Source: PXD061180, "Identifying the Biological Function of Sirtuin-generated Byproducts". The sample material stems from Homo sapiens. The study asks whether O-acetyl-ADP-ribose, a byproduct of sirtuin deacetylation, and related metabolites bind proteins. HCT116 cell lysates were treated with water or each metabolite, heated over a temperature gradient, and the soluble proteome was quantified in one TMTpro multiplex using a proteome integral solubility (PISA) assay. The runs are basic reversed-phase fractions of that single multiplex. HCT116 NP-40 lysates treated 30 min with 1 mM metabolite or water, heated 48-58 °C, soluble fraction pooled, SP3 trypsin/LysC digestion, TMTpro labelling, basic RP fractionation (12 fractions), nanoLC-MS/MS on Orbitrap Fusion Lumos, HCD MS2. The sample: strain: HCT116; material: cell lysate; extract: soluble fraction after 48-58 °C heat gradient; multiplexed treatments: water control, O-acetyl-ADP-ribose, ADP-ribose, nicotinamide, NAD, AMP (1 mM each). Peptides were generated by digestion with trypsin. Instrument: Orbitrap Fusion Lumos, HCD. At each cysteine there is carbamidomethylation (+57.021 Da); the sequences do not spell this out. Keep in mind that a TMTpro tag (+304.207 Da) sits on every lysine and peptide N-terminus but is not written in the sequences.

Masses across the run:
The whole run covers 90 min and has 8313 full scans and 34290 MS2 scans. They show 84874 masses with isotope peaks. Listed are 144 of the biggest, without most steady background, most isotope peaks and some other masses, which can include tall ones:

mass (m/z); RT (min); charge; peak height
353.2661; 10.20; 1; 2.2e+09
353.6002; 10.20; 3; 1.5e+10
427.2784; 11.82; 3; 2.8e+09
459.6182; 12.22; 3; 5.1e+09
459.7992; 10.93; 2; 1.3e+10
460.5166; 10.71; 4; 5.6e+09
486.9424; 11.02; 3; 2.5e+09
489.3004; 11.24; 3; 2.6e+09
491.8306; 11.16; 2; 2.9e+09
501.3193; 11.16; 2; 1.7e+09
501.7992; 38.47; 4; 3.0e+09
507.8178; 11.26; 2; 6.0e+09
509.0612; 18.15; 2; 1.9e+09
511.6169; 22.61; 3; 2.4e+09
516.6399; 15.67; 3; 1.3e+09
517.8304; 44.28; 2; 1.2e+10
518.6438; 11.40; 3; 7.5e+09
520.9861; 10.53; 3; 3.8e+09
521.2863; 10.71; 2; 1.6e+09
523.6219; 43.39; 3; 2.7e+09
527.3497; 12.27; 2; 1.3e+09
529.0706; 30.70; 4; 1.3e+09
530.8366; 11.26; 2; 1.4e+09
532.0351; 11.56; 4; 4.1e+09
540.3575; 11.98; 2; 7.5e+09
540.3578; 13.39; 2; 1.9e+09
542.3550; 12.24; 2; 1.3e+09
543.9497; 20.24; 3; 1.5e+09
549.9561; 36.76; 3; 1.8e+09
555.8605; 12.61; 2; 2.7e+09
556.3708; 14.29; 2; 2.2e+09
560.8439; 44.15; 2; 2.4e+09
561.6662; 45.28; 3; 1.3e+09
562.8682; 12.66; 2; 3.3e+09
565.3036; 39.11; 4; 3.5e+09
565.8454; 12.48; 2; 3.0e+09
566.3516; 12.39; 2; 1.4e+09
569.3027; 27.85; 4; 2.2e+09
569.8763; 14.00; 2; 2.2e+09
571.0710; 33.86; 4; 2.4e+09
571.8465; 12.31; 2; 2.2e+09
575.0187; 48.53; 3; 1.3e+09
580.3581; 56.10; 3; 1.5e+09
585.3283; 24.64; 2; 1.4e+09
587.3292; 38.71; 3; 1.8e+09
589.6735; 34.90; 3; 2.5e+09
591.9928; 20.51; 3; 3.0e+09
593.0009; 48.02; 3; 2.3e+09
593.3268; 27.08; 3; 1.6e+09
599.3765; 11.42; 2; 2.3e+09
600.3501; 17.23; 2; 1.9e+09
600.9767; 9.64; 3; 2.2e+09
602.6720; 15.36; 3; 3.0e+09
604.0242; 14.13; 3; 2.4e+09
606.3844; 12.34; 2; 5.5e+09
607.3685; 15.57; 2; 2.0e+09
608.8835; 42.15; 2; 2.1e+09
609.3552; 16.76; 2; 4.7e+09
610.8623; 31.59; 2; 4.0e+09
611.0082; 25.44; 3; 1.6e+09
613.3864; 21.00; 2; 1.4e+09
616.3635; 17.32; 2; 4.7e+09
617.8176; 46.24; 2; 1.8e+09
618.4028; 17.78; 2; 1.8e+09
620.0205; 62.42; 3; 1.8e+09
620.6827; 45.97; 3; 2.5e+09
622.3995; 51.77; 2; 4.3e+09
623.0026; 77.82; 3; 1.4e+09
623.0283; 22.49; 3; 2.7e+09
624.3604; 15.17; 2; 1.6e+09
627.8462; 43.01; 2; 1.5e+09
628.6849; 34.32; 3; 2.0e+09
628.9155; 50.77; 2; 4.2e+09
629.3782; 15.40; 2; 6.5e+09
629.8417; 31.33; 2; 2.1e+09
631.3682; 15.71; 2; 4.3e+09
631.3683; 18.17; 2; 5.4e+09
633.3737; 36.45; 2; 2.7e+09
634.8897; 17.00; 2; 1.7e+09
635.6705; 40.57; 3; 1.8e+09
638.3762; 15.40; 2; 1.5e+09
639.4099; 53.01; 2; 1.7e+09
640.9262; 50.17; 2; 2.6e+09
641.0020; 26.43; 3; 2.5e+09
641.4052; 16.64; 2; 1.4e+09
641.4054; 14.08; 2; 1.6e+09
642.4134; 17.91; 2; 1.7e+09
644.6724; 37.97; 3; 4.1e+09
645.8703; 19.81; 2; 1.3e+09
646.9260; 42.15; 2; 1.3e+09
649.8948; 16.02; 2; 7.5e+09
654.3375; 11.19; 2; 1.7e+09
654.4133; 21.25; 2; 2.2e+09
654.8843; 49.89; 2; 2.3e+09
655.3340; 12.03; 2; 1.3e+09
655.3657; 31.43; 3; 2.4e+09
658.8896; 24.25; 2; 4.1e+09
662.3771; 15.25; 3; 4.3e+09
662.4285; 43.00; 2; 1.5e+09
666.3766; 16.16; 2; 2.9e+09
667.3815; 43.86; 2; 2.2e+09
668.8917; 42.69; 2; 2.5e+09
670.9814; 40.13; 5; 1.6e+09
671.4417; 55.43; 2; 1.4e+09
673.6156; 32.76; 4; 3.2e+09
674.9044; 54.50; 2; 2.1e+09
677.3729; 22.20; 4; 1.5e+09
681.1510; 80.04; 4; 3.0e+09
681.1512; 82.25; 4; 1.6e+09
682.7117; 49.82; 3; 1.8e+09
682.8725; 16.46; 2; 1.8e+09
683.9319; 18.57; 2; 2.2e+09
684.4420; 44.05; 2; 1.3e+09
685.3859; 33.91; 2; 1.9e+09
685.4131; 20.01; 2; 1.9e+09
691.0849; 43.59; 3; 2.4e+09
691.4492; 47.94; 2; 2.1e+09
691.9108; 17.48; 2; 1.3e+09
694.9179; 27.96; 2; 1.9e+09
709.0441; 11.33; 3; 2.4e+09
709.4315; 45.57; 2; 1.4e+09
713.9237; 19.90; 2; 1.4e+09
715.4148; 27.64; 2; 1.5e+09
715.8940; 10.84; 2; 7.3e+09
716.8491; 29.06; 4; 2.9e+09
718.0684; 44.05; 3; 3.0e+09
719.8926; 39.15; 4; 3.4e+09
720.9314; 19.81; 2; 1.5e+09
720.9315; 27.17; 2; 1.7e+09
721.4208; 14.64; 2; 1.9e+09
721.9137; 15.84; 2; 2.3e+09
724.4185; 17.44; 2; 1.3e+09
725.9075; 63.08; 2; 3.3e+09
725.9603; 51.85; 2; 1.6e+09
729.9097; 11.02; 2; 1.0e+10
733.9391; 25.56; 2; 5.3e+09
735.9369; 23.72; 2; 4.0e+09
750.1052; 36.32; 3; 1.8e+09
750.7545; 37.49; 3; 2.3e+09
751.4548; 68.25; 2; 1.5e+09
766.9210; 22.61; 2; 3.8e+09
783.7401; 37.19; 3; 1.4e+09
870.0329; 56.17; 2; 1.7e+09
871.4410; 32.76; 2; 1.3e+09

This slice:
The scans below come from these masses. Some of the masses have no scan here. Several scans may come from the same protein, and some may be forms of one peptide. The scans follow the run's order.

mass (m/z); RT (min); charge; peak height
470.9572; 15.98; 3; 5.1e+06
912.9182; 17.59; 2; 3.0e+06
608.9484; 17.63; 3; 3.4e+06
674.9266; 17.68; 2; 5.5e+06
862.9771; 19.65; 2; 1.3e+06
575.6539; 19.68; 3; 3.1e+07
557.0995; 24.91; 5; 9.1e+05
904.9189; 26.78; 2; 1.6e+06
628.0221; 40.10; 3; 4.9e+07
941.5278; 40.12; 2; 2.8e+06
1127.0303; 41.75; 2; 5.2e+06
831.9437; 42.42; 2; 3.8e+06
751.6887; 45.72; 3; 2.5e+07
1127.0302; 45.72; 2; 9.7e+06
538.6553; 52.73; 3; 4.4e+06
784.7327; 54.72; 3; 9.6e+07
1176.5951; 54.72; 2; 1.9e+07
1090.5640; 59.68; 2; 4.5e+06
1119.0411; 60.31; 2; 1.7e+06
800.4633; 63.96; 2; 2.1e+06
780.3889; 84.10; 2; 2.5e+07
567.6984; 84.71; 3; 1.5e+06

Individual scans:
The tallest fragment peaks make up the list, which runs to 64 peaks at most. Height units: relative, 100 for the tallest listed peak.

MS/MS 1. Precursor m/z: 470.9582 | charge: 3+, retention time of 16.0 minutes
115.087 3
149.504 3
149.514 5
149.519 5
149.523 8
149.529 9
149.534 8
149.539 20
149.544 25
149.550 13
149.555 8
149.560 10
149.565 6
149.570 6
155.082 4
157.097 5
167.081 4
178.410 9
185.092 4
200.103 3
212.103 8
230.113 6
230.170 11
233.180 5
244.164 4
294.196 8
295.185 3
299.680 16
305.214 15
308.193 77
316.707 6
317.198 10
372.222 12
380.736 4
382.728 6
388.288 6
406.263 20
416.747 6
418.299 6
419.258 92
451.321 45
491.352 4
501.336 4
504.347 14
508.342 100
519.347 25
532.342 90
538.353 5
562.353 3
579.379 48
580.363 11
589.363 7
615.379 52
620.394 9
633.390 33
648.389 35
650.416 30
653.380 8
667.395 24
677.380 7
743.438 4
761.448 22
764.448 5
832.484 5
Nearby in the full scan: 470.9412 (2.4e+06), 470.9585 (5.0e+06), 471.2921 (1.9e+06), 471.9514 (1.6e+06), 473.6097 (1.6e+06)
Annotation: 451.321: y1 +K, 508.342: y2 +G, 579.379: y3 +A, 650.416: y4 +A, 419.258: b1 +N, 532.342: b2 +L, 633.390: b3 +T, 761.448: b4 +Q, 832.484: b5 +A, 562.353: y3-17, 317.198: y4-17^2+, 615.379: b3-18, 743.438: b4-18, 504.347: a2, 200.103: QA internal, 212.103: TQ-18 internal, 230.113: TQ internal, 305.214: tag ion
Peptide call: NLTQAAGK
Estimated confidence: 99%
From: 2-(3-amino-3-carboxypropyl)histidine synthase subunit 2 (DPH2, Q9BQC3)

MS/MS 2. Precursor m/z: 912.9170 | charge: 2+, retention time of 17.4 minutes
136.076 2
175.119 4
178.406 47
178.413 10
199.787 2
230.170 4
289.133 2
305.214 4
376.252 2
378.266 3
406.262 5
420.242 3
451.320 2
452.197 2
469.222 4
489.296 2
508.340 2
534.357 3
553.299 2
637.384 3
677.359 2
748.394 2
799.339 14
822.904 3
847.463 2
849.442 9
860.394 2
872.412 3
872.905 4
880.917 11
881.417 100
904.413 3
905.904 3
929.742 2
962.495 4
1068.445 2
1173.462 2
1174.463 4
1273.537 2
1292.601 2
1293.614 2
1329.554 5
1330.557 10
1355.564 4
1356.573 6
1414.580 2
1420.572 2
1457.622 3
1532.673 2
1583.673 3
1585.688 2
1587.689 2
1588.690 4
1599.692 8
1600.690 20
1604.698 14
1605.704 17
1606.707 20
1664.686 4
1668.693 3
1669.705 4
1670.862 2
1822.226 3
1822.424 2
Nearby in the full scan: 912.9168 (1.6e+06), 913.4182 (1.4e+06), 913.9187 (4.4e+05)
Annotation: 175.119: y1 +R, 469.222: y3 +YM, 799.339: y6 +NSE, 1173.462: y9 +CVD, 406.262: b1 +T, 553.299: b2 +M(+15.99), 289.133: y2-17, 452.197: y3-17, 1355.564: y11-64, 489.296: b2-64, 748.394: b4-64, 847.463: b5-64, 962.495: b6-64, 1292.601: b9-64, 378.266: a1, 880.917: precursor-64^2+, 136.076: Y immonium, 305.214: tag ion, 1293.614: b9-64 13C
Peptide call: TM(+15.99)VCVDNSEYMR
Estimated confidence: 80%
From: 26S proteasome non-ATPase regulatory subunit 4 (PSMD4, P55036), if the peptide is right

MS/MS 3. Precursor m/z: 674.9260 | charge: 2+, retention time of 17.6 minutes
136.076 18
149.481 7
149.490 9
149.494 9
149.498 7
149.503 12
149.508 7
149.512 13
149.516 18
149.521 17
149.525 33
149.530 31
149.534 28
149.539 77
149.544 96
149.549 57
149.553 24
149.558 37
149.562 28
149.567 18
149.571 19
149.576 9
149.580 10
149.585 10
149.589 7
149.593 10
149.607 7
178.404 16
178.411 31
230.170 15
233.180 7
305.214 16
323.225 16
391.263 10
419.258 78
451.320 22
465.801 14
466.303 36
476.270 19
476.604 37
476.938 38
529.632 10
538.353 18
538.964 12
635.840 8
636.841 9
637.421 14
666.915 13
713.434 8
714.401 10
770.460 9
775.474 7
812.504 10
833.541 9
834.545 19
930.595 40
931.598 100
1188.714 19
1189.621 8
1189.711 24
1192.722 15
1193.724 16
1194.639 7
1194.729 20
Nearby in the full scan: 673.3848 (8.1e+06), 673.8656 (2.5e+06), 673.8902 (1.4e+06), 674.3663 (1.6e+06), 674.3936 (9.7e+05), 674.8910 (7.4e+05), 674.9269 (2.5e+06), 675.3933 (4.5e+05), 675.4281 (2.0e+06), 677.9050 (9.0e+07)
Annotation: 451.320: y1 +K, 538.353: y2 +S, 637.421: y3 +V, 833.541: y5 +PV, 930.595: y6 +P, 465.801: y6^2+, 419.258: b1 +N, 391.263: a1, 305.214: tag ion
Peptide call: NPPVVSK
Estimated confidence: 90%
From: Bifunctional epoxide hydrolase 2 (EPHX2, P34913)

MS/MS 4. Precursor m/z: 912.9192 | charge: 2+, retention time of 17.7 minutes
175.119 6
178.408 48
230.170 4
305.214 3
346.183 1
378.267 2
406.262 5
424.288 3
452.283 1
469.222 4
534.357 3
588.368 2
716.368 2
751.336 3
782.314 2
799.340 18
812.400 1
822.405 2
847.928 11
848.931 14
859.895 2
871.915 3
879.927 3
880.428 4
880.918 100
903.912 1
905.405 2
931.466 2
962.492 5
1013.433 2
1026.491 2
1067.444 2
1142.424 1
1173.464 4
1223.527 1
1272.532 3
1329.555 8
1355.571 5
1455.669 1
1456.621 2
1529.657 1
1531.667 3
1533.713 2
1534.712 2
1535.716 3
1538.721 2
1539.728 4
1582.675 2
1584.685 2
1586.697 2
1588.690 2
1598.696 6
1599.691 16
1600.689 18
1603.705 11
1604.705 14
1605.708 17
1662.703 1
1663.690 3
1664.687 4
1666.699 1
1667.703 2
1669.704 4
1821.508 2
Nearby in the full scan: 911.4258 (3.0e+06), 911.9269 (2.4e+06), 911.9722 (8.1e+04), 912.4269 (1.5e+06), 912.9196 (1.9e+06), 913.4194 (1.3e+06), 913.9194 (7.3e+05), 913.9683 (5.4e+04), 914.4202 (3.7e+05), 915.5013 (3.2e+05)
Annotation: 175.119: y1 +R, 469.222: y3 +YM, 799.340: y6 +NSE, 1013.433: y8 +VD, 1173.464: y9 +C, 1272.532: y10 +V, 406.262: b1 +T, 812.400: b4 +M(+15.99)VC, 1026.491: b6 +VD, 782.314: y6-17, 1355.571: y11-64, 588.368: b3-64, 962.492: b6-64, 1455.669: b10-64, 378.267: a1, 880.918: precursor-64^2+, 903.912: precursor-18^2+, 305.214: tag ion
Peptide call: TM(+15.99)VCVDNSEYMR
Estimated confidence: 85%
From: 26S proteasome non-ATPase regulatory subunit 4 (PSMD4, P55036)

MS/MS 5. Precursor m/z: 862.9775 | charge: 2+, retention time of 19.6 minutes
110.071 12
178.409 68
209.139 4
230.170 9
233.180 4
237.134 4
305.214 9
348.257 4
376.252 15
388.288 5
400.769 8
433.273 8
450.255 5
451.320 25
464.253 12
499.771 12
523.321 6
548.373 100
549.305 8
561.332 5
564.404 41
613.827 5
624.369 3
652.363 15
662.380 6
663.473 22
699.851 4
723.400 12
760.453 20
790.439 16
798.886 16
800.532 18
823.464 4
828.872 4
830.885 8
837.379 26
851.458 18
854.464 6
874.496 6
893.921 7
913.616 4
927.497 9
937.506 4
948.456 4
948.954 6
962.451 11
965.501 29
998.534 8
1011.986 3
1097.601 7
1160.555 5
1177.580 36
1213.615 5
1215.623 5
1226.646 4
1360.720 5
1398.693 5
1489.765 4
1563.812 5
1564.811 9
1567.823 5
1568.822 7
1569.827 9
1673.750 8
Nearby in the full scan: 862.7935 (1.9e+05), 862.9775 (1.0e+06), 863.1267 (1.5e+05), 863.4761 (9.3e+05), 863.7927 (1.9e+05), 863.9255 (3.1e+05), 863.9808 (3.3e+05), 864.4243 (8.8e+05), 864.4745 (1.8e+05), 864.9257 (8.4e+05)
Annotation: 451.320: y1 +K, 548.373: y2 +P, 760.453: y4 +PD, 874.496: y5 +N, 376.252: b1 +A, 523.321: b2 +F, 652.363: b3 +E, 723.400: b4 +A, 851.458: b5 +Q, 965.501: b6 +N, 1177.580: b8 +PD, 1160.555: b8-17, 348.257: a1, 624.369: a3, 823.464: a5, 937.506: a6, 854.464: precursor-17^2+, 305.214: tag ion
Peptide call: AFEAQNPDPK
Estimated confidence: 99%
From: 2-(3-amino-3-carboxypropyl)histidine synthase subunit 2 (DPH2, Q9BQC3)

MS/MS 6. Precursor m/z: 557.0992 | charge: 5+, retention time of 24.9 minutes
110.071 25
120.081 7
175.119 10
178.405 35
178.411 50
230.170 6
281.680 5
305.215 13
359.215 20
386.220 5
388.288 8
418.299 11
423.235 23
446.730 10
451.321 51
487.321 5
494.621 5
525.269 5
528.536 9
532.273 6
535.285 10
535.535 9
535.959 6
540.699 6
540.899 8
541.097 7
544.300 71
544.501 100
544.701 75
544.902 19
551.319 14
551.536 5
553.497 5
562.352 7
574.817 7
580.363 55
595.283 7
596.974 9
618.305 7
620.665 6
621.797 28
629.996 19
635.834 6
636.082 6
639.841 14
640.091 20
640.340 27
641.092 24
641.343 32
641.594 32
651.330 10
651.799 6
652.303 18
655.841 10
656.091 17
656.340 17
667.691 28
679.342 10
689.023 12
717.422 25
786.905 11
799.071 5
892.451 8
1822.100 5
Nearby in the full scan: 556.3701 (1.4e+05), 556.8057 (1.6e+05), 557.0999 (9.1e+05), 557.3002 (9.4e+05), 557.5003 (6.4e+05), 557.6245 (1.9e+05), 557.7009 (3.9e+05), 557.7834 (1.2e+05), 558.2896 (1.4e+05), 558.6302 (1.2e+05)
Annotation: none made
Peptide call: no confident match

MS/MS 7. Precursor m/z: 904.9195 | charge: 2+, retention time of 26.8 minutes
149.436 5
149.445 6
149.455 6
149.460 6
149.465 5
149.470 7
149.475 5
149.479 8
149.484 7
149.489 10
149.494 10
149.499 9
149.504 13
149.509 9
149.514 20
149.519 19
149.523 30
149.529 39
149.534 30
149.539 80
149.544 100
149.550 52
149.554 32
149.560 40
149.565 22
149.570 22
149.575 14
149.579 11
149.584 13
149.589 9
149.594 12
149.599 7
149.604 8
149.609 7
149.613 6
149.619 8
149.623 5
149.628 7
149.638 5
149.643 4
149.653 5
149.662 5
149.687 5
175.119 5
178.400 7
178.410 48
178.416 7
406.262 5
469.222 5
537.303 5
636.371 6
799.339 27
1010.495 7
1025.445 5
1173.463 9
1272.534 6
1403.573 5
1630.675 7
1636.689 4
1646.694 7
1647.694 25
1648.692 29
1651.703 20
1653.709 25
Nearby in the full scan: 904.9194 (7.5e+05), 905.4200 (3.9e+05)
Compared with scan 4, the neutral mass is about 16.00 Da lighter. The peaks in common include scan 4's b1, y1, y3, y6, y9 and y10. Shifted by that mass: scan 4's b6 to 1010.495.
Annotation: 175.119: y1 +R, 469.222: y3 +YM, 799.339: y6 +NSE, 1173.463: y9 +CVD, 1272.534: y10 +V, 1403.573: y11 +M, 406.262: b1 +T, 537.303: b2 +M, 636.371: b3 +V, 1010.495: b6 +CVD
Peptide call: TMVCVDNSEYMR
Estimated confidence: 85%
From: 26S proteasome non-ATPase regulatory subunit 4 (PSMD4, P55036)

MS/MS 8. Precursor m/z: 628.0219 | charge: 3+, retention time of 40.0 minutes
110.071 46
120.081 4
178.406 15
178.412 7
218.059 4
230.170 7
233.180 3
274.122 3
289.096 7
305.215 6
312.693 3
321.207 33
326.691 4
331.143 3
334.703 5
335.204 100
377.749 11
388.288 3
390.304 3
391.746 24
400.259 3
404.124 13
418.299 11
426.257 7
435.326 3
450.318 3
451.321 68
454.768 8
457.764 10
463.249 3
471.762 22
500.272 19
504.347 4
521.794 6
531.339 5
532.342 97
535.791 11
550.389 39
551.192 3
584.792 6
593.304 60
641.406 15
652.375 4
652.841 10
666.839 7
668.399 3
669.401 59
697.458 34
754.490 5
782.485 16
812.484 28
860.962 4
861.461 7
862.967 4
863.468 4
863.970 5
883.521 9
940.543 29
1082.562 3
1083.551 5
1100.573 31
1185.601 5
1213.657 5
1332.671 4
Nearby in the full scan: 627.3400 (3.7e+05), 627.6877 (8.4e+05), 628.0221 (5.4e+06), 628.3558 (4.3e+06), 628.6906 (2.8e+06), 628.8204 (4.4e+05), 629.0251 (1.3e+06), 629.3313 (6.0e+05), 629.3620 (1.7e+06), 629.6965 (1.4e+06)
Annotation: 451.321: y1 +K, 550.389: y2 +V, 697.458: y3 +F, 812.484: y4 +D, 883.521: y5 +A, 940.543: y6 +G, 1100.573: y7 +C, 1213.657: y8 +L, 418.299: b1 +L, 532.342: b2 +N, 669.401: b3 +H, 335.204: b3^2+, 782.485: b4 +L, 391.746: b4^2+, 471.762: b5^2+ +C, 500.272: b6^2+ +G, 535.791: b7^2+ +A, 1185.601: b8 +D, 593.304: b8^2+, 1332.671: b9 +F, 666.839: b9^2+, 1082.562: y7-18, 1083.551: y7-17, 652.375: b3-17, 326.691: b3-17^2+, 463.249: b5-17^2+, 584.792: b8-17^2+, 390.304: a1, 504.347: a2, 641.406: a3, 754.490: a4, 218.059: CG internal, 274.122: LC internal, 289.096: CGA internal, 331.143: LCG internal, 404.124: CGAD internal, 110.071: H immonium, 120.081: F immonium, 305.215: tag ion
Peptide call: LNHLCGADFVK
Estimated confidence: 99%
From: Phosphoacetylglucosamine mutase (PGM3, O95394)

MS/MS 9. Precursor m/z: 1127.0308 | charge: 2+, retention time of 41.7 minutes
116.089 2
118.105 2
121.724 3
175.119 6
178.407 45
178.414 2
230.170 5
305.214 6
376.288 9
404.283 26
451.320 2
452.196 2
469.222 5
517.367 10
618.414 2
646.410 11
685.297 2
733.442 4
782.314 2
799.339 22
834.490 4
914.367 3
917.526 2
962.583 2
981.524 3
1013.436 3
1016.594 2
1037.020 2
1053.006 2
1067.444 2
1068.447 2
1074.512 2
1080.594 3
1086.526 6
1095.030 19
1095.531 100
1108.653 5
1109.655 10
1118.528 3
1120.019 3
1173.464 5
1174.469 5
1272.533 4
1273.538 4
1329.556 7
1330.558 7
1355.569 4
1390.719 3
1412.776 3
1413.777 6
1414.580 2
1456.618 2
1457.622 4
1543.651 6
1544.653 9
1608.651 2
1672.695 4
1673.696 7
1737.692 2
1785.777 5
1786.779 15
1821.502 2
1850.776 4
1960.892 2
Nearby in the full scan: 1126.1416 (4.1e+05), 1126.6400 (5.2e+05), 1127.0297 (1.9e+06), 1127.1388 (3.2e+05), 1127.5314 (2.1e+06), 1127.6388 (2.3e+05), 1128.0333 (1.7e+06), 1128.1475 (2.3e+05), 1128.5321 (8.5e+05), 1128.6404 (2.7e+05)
Compared with scan 4, this peptide measures about 428.22 Da heavier. The peaks in common include scan 4's y1, y3, y6, y8, y9 and y10. Moved by the same mass: that scan's b1 to 834.490 (b5 here).
Annotation: 175.119: y1 +R, 469.222: y3 +YM, 685.297: y5 +SE, 799.339: y6 +N, 914.367: y7 +D, 1013.436: y8 +V, 1173.464: y9 +C, 1272.533: y10 +V, 404.283: b1 +V, 517.367: b2 +L, 646.410: b3 +E, 733.442: b4 +S, 834.490: b5 +T, 981.524: b6 +M(+15.99), 1080.594: b7 +V, 452.196: y3-17, 782.314: y6-17, 1355.569: y11-64, 1456.618: y12-64, 1543.651: y13-64, 1672.695: y14-64, 1785.777: y15-64, 917.526: b6-64, 1016.594: b7-64, 1390.719: b10-64, 376.288: a1, 618.414: a3, 1095.030: precursor-64^2+, 305.214: tag ion, 1174.469: y9 13C, 1273.538: y10 13C, 1544.653: y13-64 13C, 1673.696: y14-64 13C
Peptide call: VLESTM(+15.99)VCVDNSEYMR
Estimated confidence: 99%
From: 26S proteasome non-ATPase regulatory subunit 4 (PSMD4, P55036)

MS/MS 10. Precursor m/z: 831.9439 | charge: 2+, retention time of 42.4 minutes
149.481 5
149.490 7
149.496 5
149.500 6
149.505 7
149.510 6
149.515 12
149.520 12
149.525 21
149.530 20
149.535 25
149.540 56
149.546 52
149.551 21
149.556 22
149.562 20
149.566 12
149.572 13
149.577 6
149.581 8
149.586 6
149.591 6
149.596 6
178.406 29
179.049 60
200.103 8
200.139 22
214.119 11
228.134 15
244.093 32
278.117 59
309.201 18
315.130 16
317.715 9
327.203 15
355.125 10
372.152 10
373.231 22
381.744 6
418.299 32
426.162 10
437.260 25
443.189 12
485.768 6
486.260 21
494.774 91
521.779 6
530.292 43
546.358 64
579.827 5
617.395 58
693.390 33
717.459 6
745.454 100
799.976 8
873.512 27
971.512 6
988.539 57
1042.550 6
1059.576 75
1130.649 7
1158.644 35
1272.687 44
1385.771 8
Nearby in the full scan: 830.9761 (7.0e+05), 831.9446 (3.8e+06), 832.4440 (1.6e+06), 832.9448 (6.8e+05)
Annotation: 179.049: y1 +C, 278.117: y2 +V, 418.299: b1 +L, 546.358: b2 +Q, 617.395: b3 +A, 745.454: b4 +Q, 873.512: b5 +Q, 988.539: b6 +D, 1059.576: b7 +A, 1158.644: b8 +V, 1272.687: b9 +N, 1385.771: b10 +I, 971.512: b6-17, 1042.550: b7-17, 717.459: a4, 1130.649: a8, 200.103: QA internal, 200.139: NI-28 internal, 214.119: VN internal, 228.134: NI internal, 244.093: QD internal, 315.130: QDA internal, 327.203: VNI internal, 372.152: QQD internal, 443.189: AQQD internal
Peptide call: LQAQQDAVNIVC
Estimated confidence: 99%
From: 26S proteasome non-ATPase regulatory subunit 4 (PSMD4, P55036)

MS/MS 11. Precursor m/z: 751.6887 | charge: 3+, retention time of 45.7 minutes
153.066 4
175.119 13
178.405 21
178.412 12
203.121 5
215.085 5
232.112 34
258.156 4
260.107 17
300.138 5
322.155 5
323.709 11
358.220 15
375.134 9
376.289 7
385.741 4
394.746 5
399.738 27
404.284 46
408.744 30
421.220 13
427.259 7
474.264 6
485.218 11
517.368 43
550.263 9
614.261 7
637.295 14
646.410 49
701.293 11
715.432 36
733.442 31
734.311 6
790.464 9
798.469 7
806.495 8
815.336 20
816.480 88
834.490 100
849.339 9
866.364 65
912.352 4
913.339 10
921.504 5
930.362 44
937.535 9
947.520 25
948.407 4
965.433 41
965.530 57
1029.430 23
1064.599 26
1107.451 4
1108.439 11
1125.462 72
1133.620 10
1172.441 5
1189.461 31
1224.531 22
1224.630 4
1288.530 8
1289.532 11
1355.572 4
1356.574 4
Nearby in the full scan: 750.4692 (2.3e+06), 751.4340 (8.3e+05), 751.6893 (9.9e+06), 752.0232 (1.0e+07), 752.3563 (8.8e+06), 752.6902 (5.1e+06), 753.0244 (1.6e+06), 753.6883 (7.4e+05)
Same neutral mass as scan 9, in a different charge state, but 4 min later. A modification may sit on another residue here, which would move the fragments between the two sites. Recurring here: that scan's b1, b2, b3, b4, b5 and y1.
Annotation: 175.119: y1 +R, 322.155: y2 +M(+15.99), 485.218: y3 +Y, 614.261: y4 +E, 701.293: y5 +S, 815.336: y6 +N, 930.362: y7 +D, 1029.430: y8 +V, 1189.461: y9 +C, 1288.530: y10 +V, 404.284: b1 +V, 517.368: b2 +L, 646.410: b3 +E, 733.442: b4 +S, 834.490: b5 +T, 965.530: b6 +M, 1064.599: b7 +V, 1224.630: b8 +C, 258.156: y2-64, 153.066: y2-17^2+, 421.220: y3-64, 550.263: y4-64, 637.295: y5-64, 866.364: y7-64, 912.352: y7-18, 913.339: y7-17, 965.433: y8-64, 1125.462: y9-64, 1172.441: y9-17, 1224.531: y10-64, 1355.572: y11-64, 715.432: b4-18, 816.480: b5-18, 947.520: b6-18, 376.289: a1, 806.495: a5, 937.535: a6, 232.112: VC-28 internal, 260.107: VC internal, 375.134: CVD internal, 1289.532: y10 13C, 1356.574: y11-64 13C
Peptide call: VLESTMVCVDNSEYM(+15.99)R
Estimated confidence: 99%
From: 26S proteasome non-ATPase regulatory subunit 4 (PSMD4, P55036)

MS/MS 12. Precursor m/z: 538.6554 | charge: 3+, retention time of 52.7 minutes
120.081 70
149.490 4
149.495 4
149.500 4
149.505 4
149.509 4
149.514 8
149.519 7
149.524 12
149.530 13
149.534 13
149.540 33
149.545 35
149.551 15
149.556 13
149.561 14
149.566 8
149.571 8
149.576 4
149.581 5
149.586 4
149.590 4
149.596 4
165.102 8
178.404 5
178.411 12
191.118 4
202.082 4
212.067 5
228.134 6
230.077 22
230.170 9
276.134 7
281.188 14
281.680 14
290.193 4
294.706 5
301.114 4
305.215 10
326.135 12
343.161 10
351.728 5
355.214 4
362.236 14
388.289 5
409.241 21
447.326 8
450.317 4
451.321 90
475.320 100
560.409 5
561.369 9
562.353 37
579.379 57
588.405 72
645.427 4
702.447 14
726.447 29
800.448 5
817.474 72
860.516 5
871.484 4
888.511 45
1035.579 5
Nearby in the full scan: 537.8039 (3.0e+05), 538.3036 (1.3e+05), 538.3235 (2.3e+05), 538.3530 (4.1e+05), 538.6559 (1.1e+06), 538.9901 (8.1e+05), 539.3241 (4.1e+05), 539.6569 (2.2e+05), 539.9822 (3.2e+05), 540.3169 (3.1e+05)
Annotation: 451.321: y1 +K, 579.379: y2 +Q, 290.193: y2^2+, 726.447: y3 +F, 362.236: b1 +G, 475.320: b2 +L, 588.405: b3 +L, 702.447: b4 +N, 817.474: b5 +D, 888.511: b6 +A, 1035.579: b7 +F, 561.369: y2-18, 562.353: y2-17, 281.680: y2-17^2+, 355.214: y3-17^2+, 800.448: b5-17, 871.484: b6-17, 447.326: a2, 560.409: a3, 860.516: a6, 202.082: ND-28 internal, 228.134: LN internal, 230.077: ND internal, 276.134: FQ internal, 301.114: NDA internal, 343.161: LND internal, 120.081: F immonium, 305.215: tag ion
Peptide call: GLLNDAFQK
Estimated confidence: 99%
From: Bifunctional epoxide hydrolase 2 (EPHX2, P34913)

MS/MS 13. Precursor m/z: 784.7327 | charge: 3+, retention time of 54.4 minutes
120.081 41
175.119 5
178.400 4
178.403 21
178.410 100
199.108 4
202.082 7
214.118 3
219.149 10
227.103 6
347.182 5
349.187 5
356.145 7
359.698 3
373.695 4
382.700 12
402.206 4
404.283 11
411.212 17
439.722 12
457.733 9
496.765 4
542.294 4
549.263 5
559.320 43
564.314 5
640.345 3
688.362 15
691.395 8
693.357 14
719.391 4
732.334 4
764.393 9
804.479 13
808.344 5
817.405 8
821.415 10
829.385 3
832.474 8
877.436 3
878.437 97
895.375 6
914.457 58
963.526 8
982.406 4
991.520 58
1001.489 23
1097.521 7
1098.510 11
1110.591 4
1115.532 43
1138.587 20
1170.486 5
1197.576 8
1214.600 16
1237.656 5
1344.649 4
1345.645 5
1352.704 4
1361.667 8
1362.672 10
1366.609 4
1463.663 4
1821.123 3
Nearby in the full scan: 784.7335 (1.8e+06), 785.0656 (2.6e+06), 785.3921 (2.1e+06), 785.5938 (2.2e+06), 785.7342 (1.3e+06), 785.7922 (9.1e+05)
Annotation: 175.119: y1 +R, 559.320: y5, 688.362: y6 +E, 817.405: y7 +E, 914.457: y8 +P, 457.733: y8^2+, 1001.489: y9 +S, 1115.532: y10 +N, 1214.600: y11 +V, 1361.667: y12 +F, 404.283: b1 +V, 564.314: b2 +C, 693.357: b3 +E, 764.393: b4 +A, 821.415: b5 +G, 878.437: b6 +G, 991.520: b7 +L, 1138.587: b8 +F, 1237.656: b9 +V, 542.294: y5-17, 1097.521: y10-18, 1098.510: y10-17, 549.263: y10-18^2+, 1197.576: y11-17, 1344.649: y12-17, 963.526: a7, 1110.591: a8, 199.108: PE-28 internal, 202.082: NS internal, 214.118: VN internal, 227.103: PE internal, 356.145: PEE internal, 120.081: F immonium, 1345.645: y12-17 13C, 1362.672: y12 13C
Peptide call: VCEAGGLFVNSPEEPSLSR
Estimated confidence: 99%
From: Bifunctional epoxide hydrolase 2 (EPHX2, P34913)

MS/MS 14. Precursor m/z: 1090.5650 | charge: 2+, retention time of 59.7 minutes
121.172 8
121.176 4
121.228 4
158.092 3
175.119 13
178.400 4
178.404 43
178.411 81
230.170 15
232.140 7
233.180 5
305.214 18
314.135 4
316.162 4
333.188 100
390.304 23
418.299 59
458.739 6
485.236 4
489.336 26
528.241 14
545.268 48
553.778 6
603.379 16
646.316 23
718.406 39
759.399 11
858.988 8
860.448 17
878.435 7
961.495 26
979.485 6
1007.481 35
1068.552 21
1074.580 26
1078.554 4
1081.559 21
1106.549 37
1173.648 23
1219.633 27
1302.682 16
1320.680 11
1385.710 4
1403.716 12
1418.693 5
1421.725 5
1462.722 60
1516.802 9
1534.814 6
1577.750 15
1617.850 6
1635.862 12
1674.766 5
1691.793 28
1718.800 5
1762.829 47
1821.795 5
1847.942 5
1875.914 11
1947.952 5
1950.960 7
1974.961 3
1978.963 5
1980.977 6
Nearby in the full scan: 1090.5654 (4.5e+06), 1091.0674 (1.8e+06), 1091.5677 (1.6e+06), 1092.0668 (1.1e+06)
Annotation: 175.119: y1 +R, 232.140: y2 +G, 333.188: y3 +T, 545.268: y5 +PD, 646.316: y6 +T, 759.399: y7 +L, 860.448: y8 +T, 961.495: y9 +T, 1074.580: y10 +L, 1173.648: y11 +V, 1302.682: y12 +E, 1462.722: y13 +C, 1577.750: y14 +D, 1691.793: y15 +N, 1762.829: y16 +A, 418.299: b1 +L, 489.336: b2 +A, 603.379: b3 +N, 718.406: b4 +D, 878.435: b5 +C, 1007.481: b6 +E, 1106.549: b7 +V, 1219.633: b8 +L, 1320.680: b9 +T, 1421.725: b10 +T, 1534.814: b11 +L, 1635.862: b12 +T, 1847.942: b14 +PD, 158.092: y1-17, 316.162: y3-17, 528.241: y5-17, 1674.766: y15-17, 1403.716: b10-18, 1516.802: b11-18, 1617.850: b12-18, 390.304: a1, 979.485: a6, 1078.554: a7, 1081.559: precursor-18^2+, 314.135: TPD internal, 305.214: tag ion
Peptide call: LANDCEVLTTLTPDTGR
Estimated confidence: 99%
From: 26S proteasome non-ATPase regulatory subunit 4 (PSMD4, P55036)

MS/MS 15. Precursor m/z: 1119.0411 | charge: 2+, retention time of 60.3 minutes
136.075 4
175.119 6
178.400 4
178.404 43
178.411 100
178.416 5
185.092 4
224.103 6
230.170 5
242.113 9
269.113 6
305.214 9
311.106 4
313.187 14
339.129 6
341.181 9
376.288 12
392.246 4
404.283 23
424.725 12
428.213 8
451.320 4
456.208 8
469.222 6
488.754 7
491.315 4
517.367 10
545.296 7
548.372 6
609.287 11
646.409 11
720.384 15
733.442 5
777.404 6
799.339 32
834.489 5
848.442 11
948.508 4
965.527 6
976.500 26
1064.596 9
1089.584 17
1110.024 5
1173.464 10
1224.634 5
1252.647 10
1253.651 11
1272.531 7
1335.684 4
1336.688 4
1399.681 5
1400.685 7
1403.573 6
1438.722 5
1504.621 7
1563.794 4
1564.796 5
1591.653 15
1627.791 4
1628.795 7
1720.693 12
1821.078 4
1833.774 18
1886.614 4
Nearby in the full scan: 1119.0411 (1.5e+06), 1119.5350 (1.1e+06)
Compared with scan 11, this peptide measures about 15.98 Da lighter. Recurring here: that scan's b2, b3, b4, b5, b6, b7, b8 and y1. Shifted by that mass: scan 11's y9 to 1173.464, y10 to 1272.531.
Annotation: 175.119: y1 +R, 469.222: y3 +YM, 799.339: y6 +NSE, 1173.464: y9 +CVD, 1272.531: y10 +V, 1403.573: y11 +M, 1504.621: y12 +T, 1591.653: y13 +S, 1720.693: y14 +E, 1833.774: y15 +L, 404.283: b1 +V, 517.367: b2 +L, 646.409: b3 +E, 733.442: b4 +S, 834.489: b5 +T, 965.527: b6 +M, 1064.596: b7 +V, 1224.634: b8 +C, 1438.722: b10 +VD, 376.288: a1, 1110.024: precursor-18^2+, 136.075: Y immonium, 305.214: tag ion
Peptide call: VLESTMVCVDNSEYMR
Estimated confidence: 90%
From: 26S proteasome non-ATPase regulatory subunit 4 (PSMD4, P55036)

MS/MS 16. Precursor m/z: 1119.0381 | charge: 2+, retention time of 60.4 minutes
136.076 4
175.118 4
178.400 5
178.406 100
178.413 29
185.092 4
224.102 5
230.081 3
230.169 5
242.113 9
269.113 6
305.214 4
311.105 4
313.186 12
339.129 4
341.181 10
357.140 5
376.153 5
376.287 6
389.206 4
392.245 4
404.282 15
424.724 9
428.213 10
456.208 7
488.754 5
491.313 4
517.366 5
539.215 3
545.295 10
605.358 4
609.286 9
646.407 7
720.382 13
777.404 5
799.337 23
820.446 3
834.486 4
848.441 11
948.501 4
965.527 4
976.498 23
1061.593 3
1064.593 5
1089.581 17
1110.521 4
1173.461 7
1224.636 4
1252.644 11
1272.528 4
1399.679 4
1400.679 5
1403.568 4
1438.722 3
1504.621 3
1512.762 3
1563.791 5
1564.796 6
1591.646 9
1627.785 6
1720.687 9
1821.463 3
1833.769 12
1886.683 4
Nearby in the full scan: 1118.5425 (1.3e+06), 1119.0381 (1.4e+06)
Same precursor as scan 15 and at about the same time. The peaks in common include that scan's y6, y9, y10, y11, y12, y13, y14 and y15.
Annotation: 175.118: y1 +R, 799.337: y6, 1173.461: y9 +CVD, 1272.528: y10 +V, 1403.568: y11 +M, 1504.621: y12 +T, 1591.646: y13 +S, 1720.687: y14 +E, 1833.769: y15 +L, 404.282: b1 +V, 517.366: b2 +L, 646.407: b3 +E, 834.486: b5 +ST, 965.527: b6 +M, 1064.593: b7 +V, 1224.636: b8 +C, 1438.722: b10 +VD, 376.287: a1, 1110.521: precursor-17^2+, 136.076: Y immonium, 305.214: tag ion
Peptide call: VLESTMVCVDNSEYMR
Estimated confidence: 99%
From: 26S proteasome non-ATPase regulatory subunit 4 (PSMD4, P55036)

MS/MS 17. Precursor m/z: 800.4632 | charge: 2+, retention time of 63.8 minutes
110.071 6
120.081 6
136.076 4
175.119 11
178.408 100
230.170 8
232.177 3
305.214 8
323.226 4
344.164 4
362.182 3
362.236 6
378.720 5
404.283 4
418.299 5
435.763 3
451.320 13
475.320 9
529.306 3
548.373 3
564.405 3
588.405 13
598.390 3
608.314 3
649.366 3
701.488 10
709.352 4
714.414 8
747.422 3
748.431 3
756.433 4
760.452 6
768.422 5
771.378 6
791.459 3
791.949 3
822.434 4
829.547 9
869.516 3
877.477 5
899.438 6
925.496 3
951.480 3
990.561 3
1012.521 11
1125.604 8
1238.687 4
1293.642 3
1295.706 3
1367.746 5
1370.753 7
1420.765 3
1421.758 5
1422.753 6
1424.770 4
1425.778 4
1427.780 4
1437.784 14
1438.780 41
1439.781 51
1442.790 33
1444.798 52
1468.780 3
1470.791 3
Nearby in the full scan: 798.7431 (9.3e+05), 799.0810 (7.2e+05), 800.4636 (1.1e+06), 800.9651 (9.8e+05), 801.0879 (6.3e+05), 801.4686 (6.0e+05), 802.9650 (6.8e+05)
Annotation: 175.119: y1 +R, 608.314: y6, 771.378: y7 +Y, 899.438: y8 +Q, 1012.521: y9 +L, 1125.604: y10 +I, 1238.687: y11 +L, 362.236: b1 +G, 475.320: b2 +L, 588.405: b3 +I, 701.488: b4 +L, 829.547: b5 +Q, 362.182: y3-17, 791.459: precursor-18^2+, 791.949: precursor-17^2+, 120.081: F immonium, 136.076: Y immonium, 305.214: tag ion
Peptide call: GLILQYGTAGFR
Estimated confidence: 99%
From: Phosphoacetylglucosamine mutase (PGM3, O95394)

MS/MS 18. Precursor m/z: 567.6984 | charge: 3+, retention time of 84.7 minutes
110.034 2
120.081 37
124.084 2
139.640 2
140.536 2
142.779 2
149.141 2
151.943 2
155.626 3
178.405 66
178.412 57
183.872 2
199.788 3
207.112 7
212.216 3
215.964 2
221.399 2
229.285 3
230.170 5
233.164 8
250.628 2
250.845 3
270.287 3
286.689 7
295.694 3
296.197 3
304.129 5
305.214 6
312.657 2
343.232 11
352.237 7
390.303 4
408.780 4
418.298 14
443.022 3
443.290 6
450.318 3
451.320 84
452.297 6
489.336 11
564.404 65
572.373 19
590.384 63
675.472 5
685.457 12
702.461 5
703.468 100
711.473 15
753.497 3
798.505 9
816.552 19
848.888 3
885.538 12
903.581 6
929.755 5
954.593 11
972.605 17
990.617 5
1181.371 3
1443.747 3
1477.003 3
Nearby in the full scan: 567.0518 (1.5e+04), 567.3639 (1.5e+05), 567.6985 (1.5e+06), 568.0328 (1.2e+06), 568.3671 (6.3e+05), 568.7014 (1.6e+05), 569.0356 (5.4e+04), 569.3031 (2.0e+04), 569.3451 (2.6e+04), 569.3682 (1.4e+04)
Annotation: 451.320: y1 +K, 564.404: y2 +L, 711.473: y3 +F, 798.505: y4 +S, 885.538: y5 +S, 418.298: b1 +I, 489.336: b2 +A, 590.384: b3 +T, 703.468: b4 +L, 816.552: b5 +I, 903.581: b6 +S, 990.617: b7 +S, 572.373: b3-18, 685.457: b4-18, 972.605: b7-18, 390.303: a1, 675.472: a4, 120.081: F immonium, 305.214: tag ion
Peptide call: IATLISSFLK
Estimated confidence: 99%
From: Phosphoacetylglucosamine mutase (PGM3, O95394)

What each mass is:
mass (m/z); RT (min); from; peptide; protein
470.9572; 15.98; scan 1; NLTQAAGK; DPH2
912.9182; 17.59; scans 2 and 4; TM(+15.99)VCVDNSEYMR; PSMD4
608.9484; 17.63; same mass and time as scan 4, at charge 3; TM(+15.99)VCVDNSEYMR; PSMD4
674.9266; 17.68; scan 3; NPPVVSK; EPHX2
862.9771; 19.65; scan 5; AFEAQNPDPK; DPH2
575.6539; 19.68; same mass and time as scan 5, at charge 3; AFEAQNPDPK; DPH2
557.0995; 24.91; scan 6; no label; -
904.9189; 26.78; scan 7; TMVCVDNSEYMR; PSMD4
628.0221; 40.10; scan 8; LNHLCGADFVK; PGM3
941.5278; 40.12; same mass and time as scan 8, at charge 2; LNHLCGADFVK; PGM3
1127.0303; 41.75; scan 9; VLESTM(+15.99)VCVDNSEYMR; PSMD4
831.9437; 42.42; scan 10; LQAQQDAVNIVC; PSMD4
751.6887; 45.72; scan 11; VLESTMVCVDNSEYM(+15.99)R; PSMD4
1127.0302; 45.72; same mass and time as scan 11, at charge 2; VLESTMVCVDNSEYM(+15.99)R; PSMD4
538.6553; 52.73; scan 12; GLLNDAFQK; EPHX2
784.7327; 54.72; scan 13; VCEAGGLFVNSPEEPSLSR; EPHX2
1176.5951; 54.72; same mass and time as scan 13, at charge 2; VCEAGGLFVNSPEEPSLSR; EPHX2
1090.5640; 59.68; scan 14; LANDCEVLTTLTPDTGR; PSMD4
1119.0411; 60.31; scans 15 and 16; VLESTMVCVDNSEYMR; PSMD4
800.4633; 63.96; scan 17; GLILQYGTAGFR; PGM3
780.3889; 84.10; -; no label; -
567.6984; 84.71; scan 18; IATLISSFLK; PGM3

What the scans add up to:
- Scans 1 and 5: 2 peptides of 2-(3-amino-3-carboxypropyl)histidine synthase subunit 2 (DPH2, Q9BQC3). These scans cover residues 137-146 and 305-312 of its 489 residues.
- Scans 3, 12 and 13: 3 peptides of Bifunctional epoxide hydrolase 2 (EPHX2, P34913). These scans cover residues 35-43, 422-440 and 548-554 of its 555 residues.
- Scans 4, 7, 9, 10, 11, 14, 15 and 16: 4 peptides of 26S proteasome non-ATPase regulatory subunit 4 (PSMD4, P55036). These scans cover residues 2-17, 26-37 and 54-70 of its 377 residues. Scan 2 may belong here too.
- Scans 8, 17 and 18: 3 peptides of Phosphoacetylglucosamine mutase (PGM3, O95394). These scans cover residues 18-29, 245-255 and 301-310 of its 542 residues.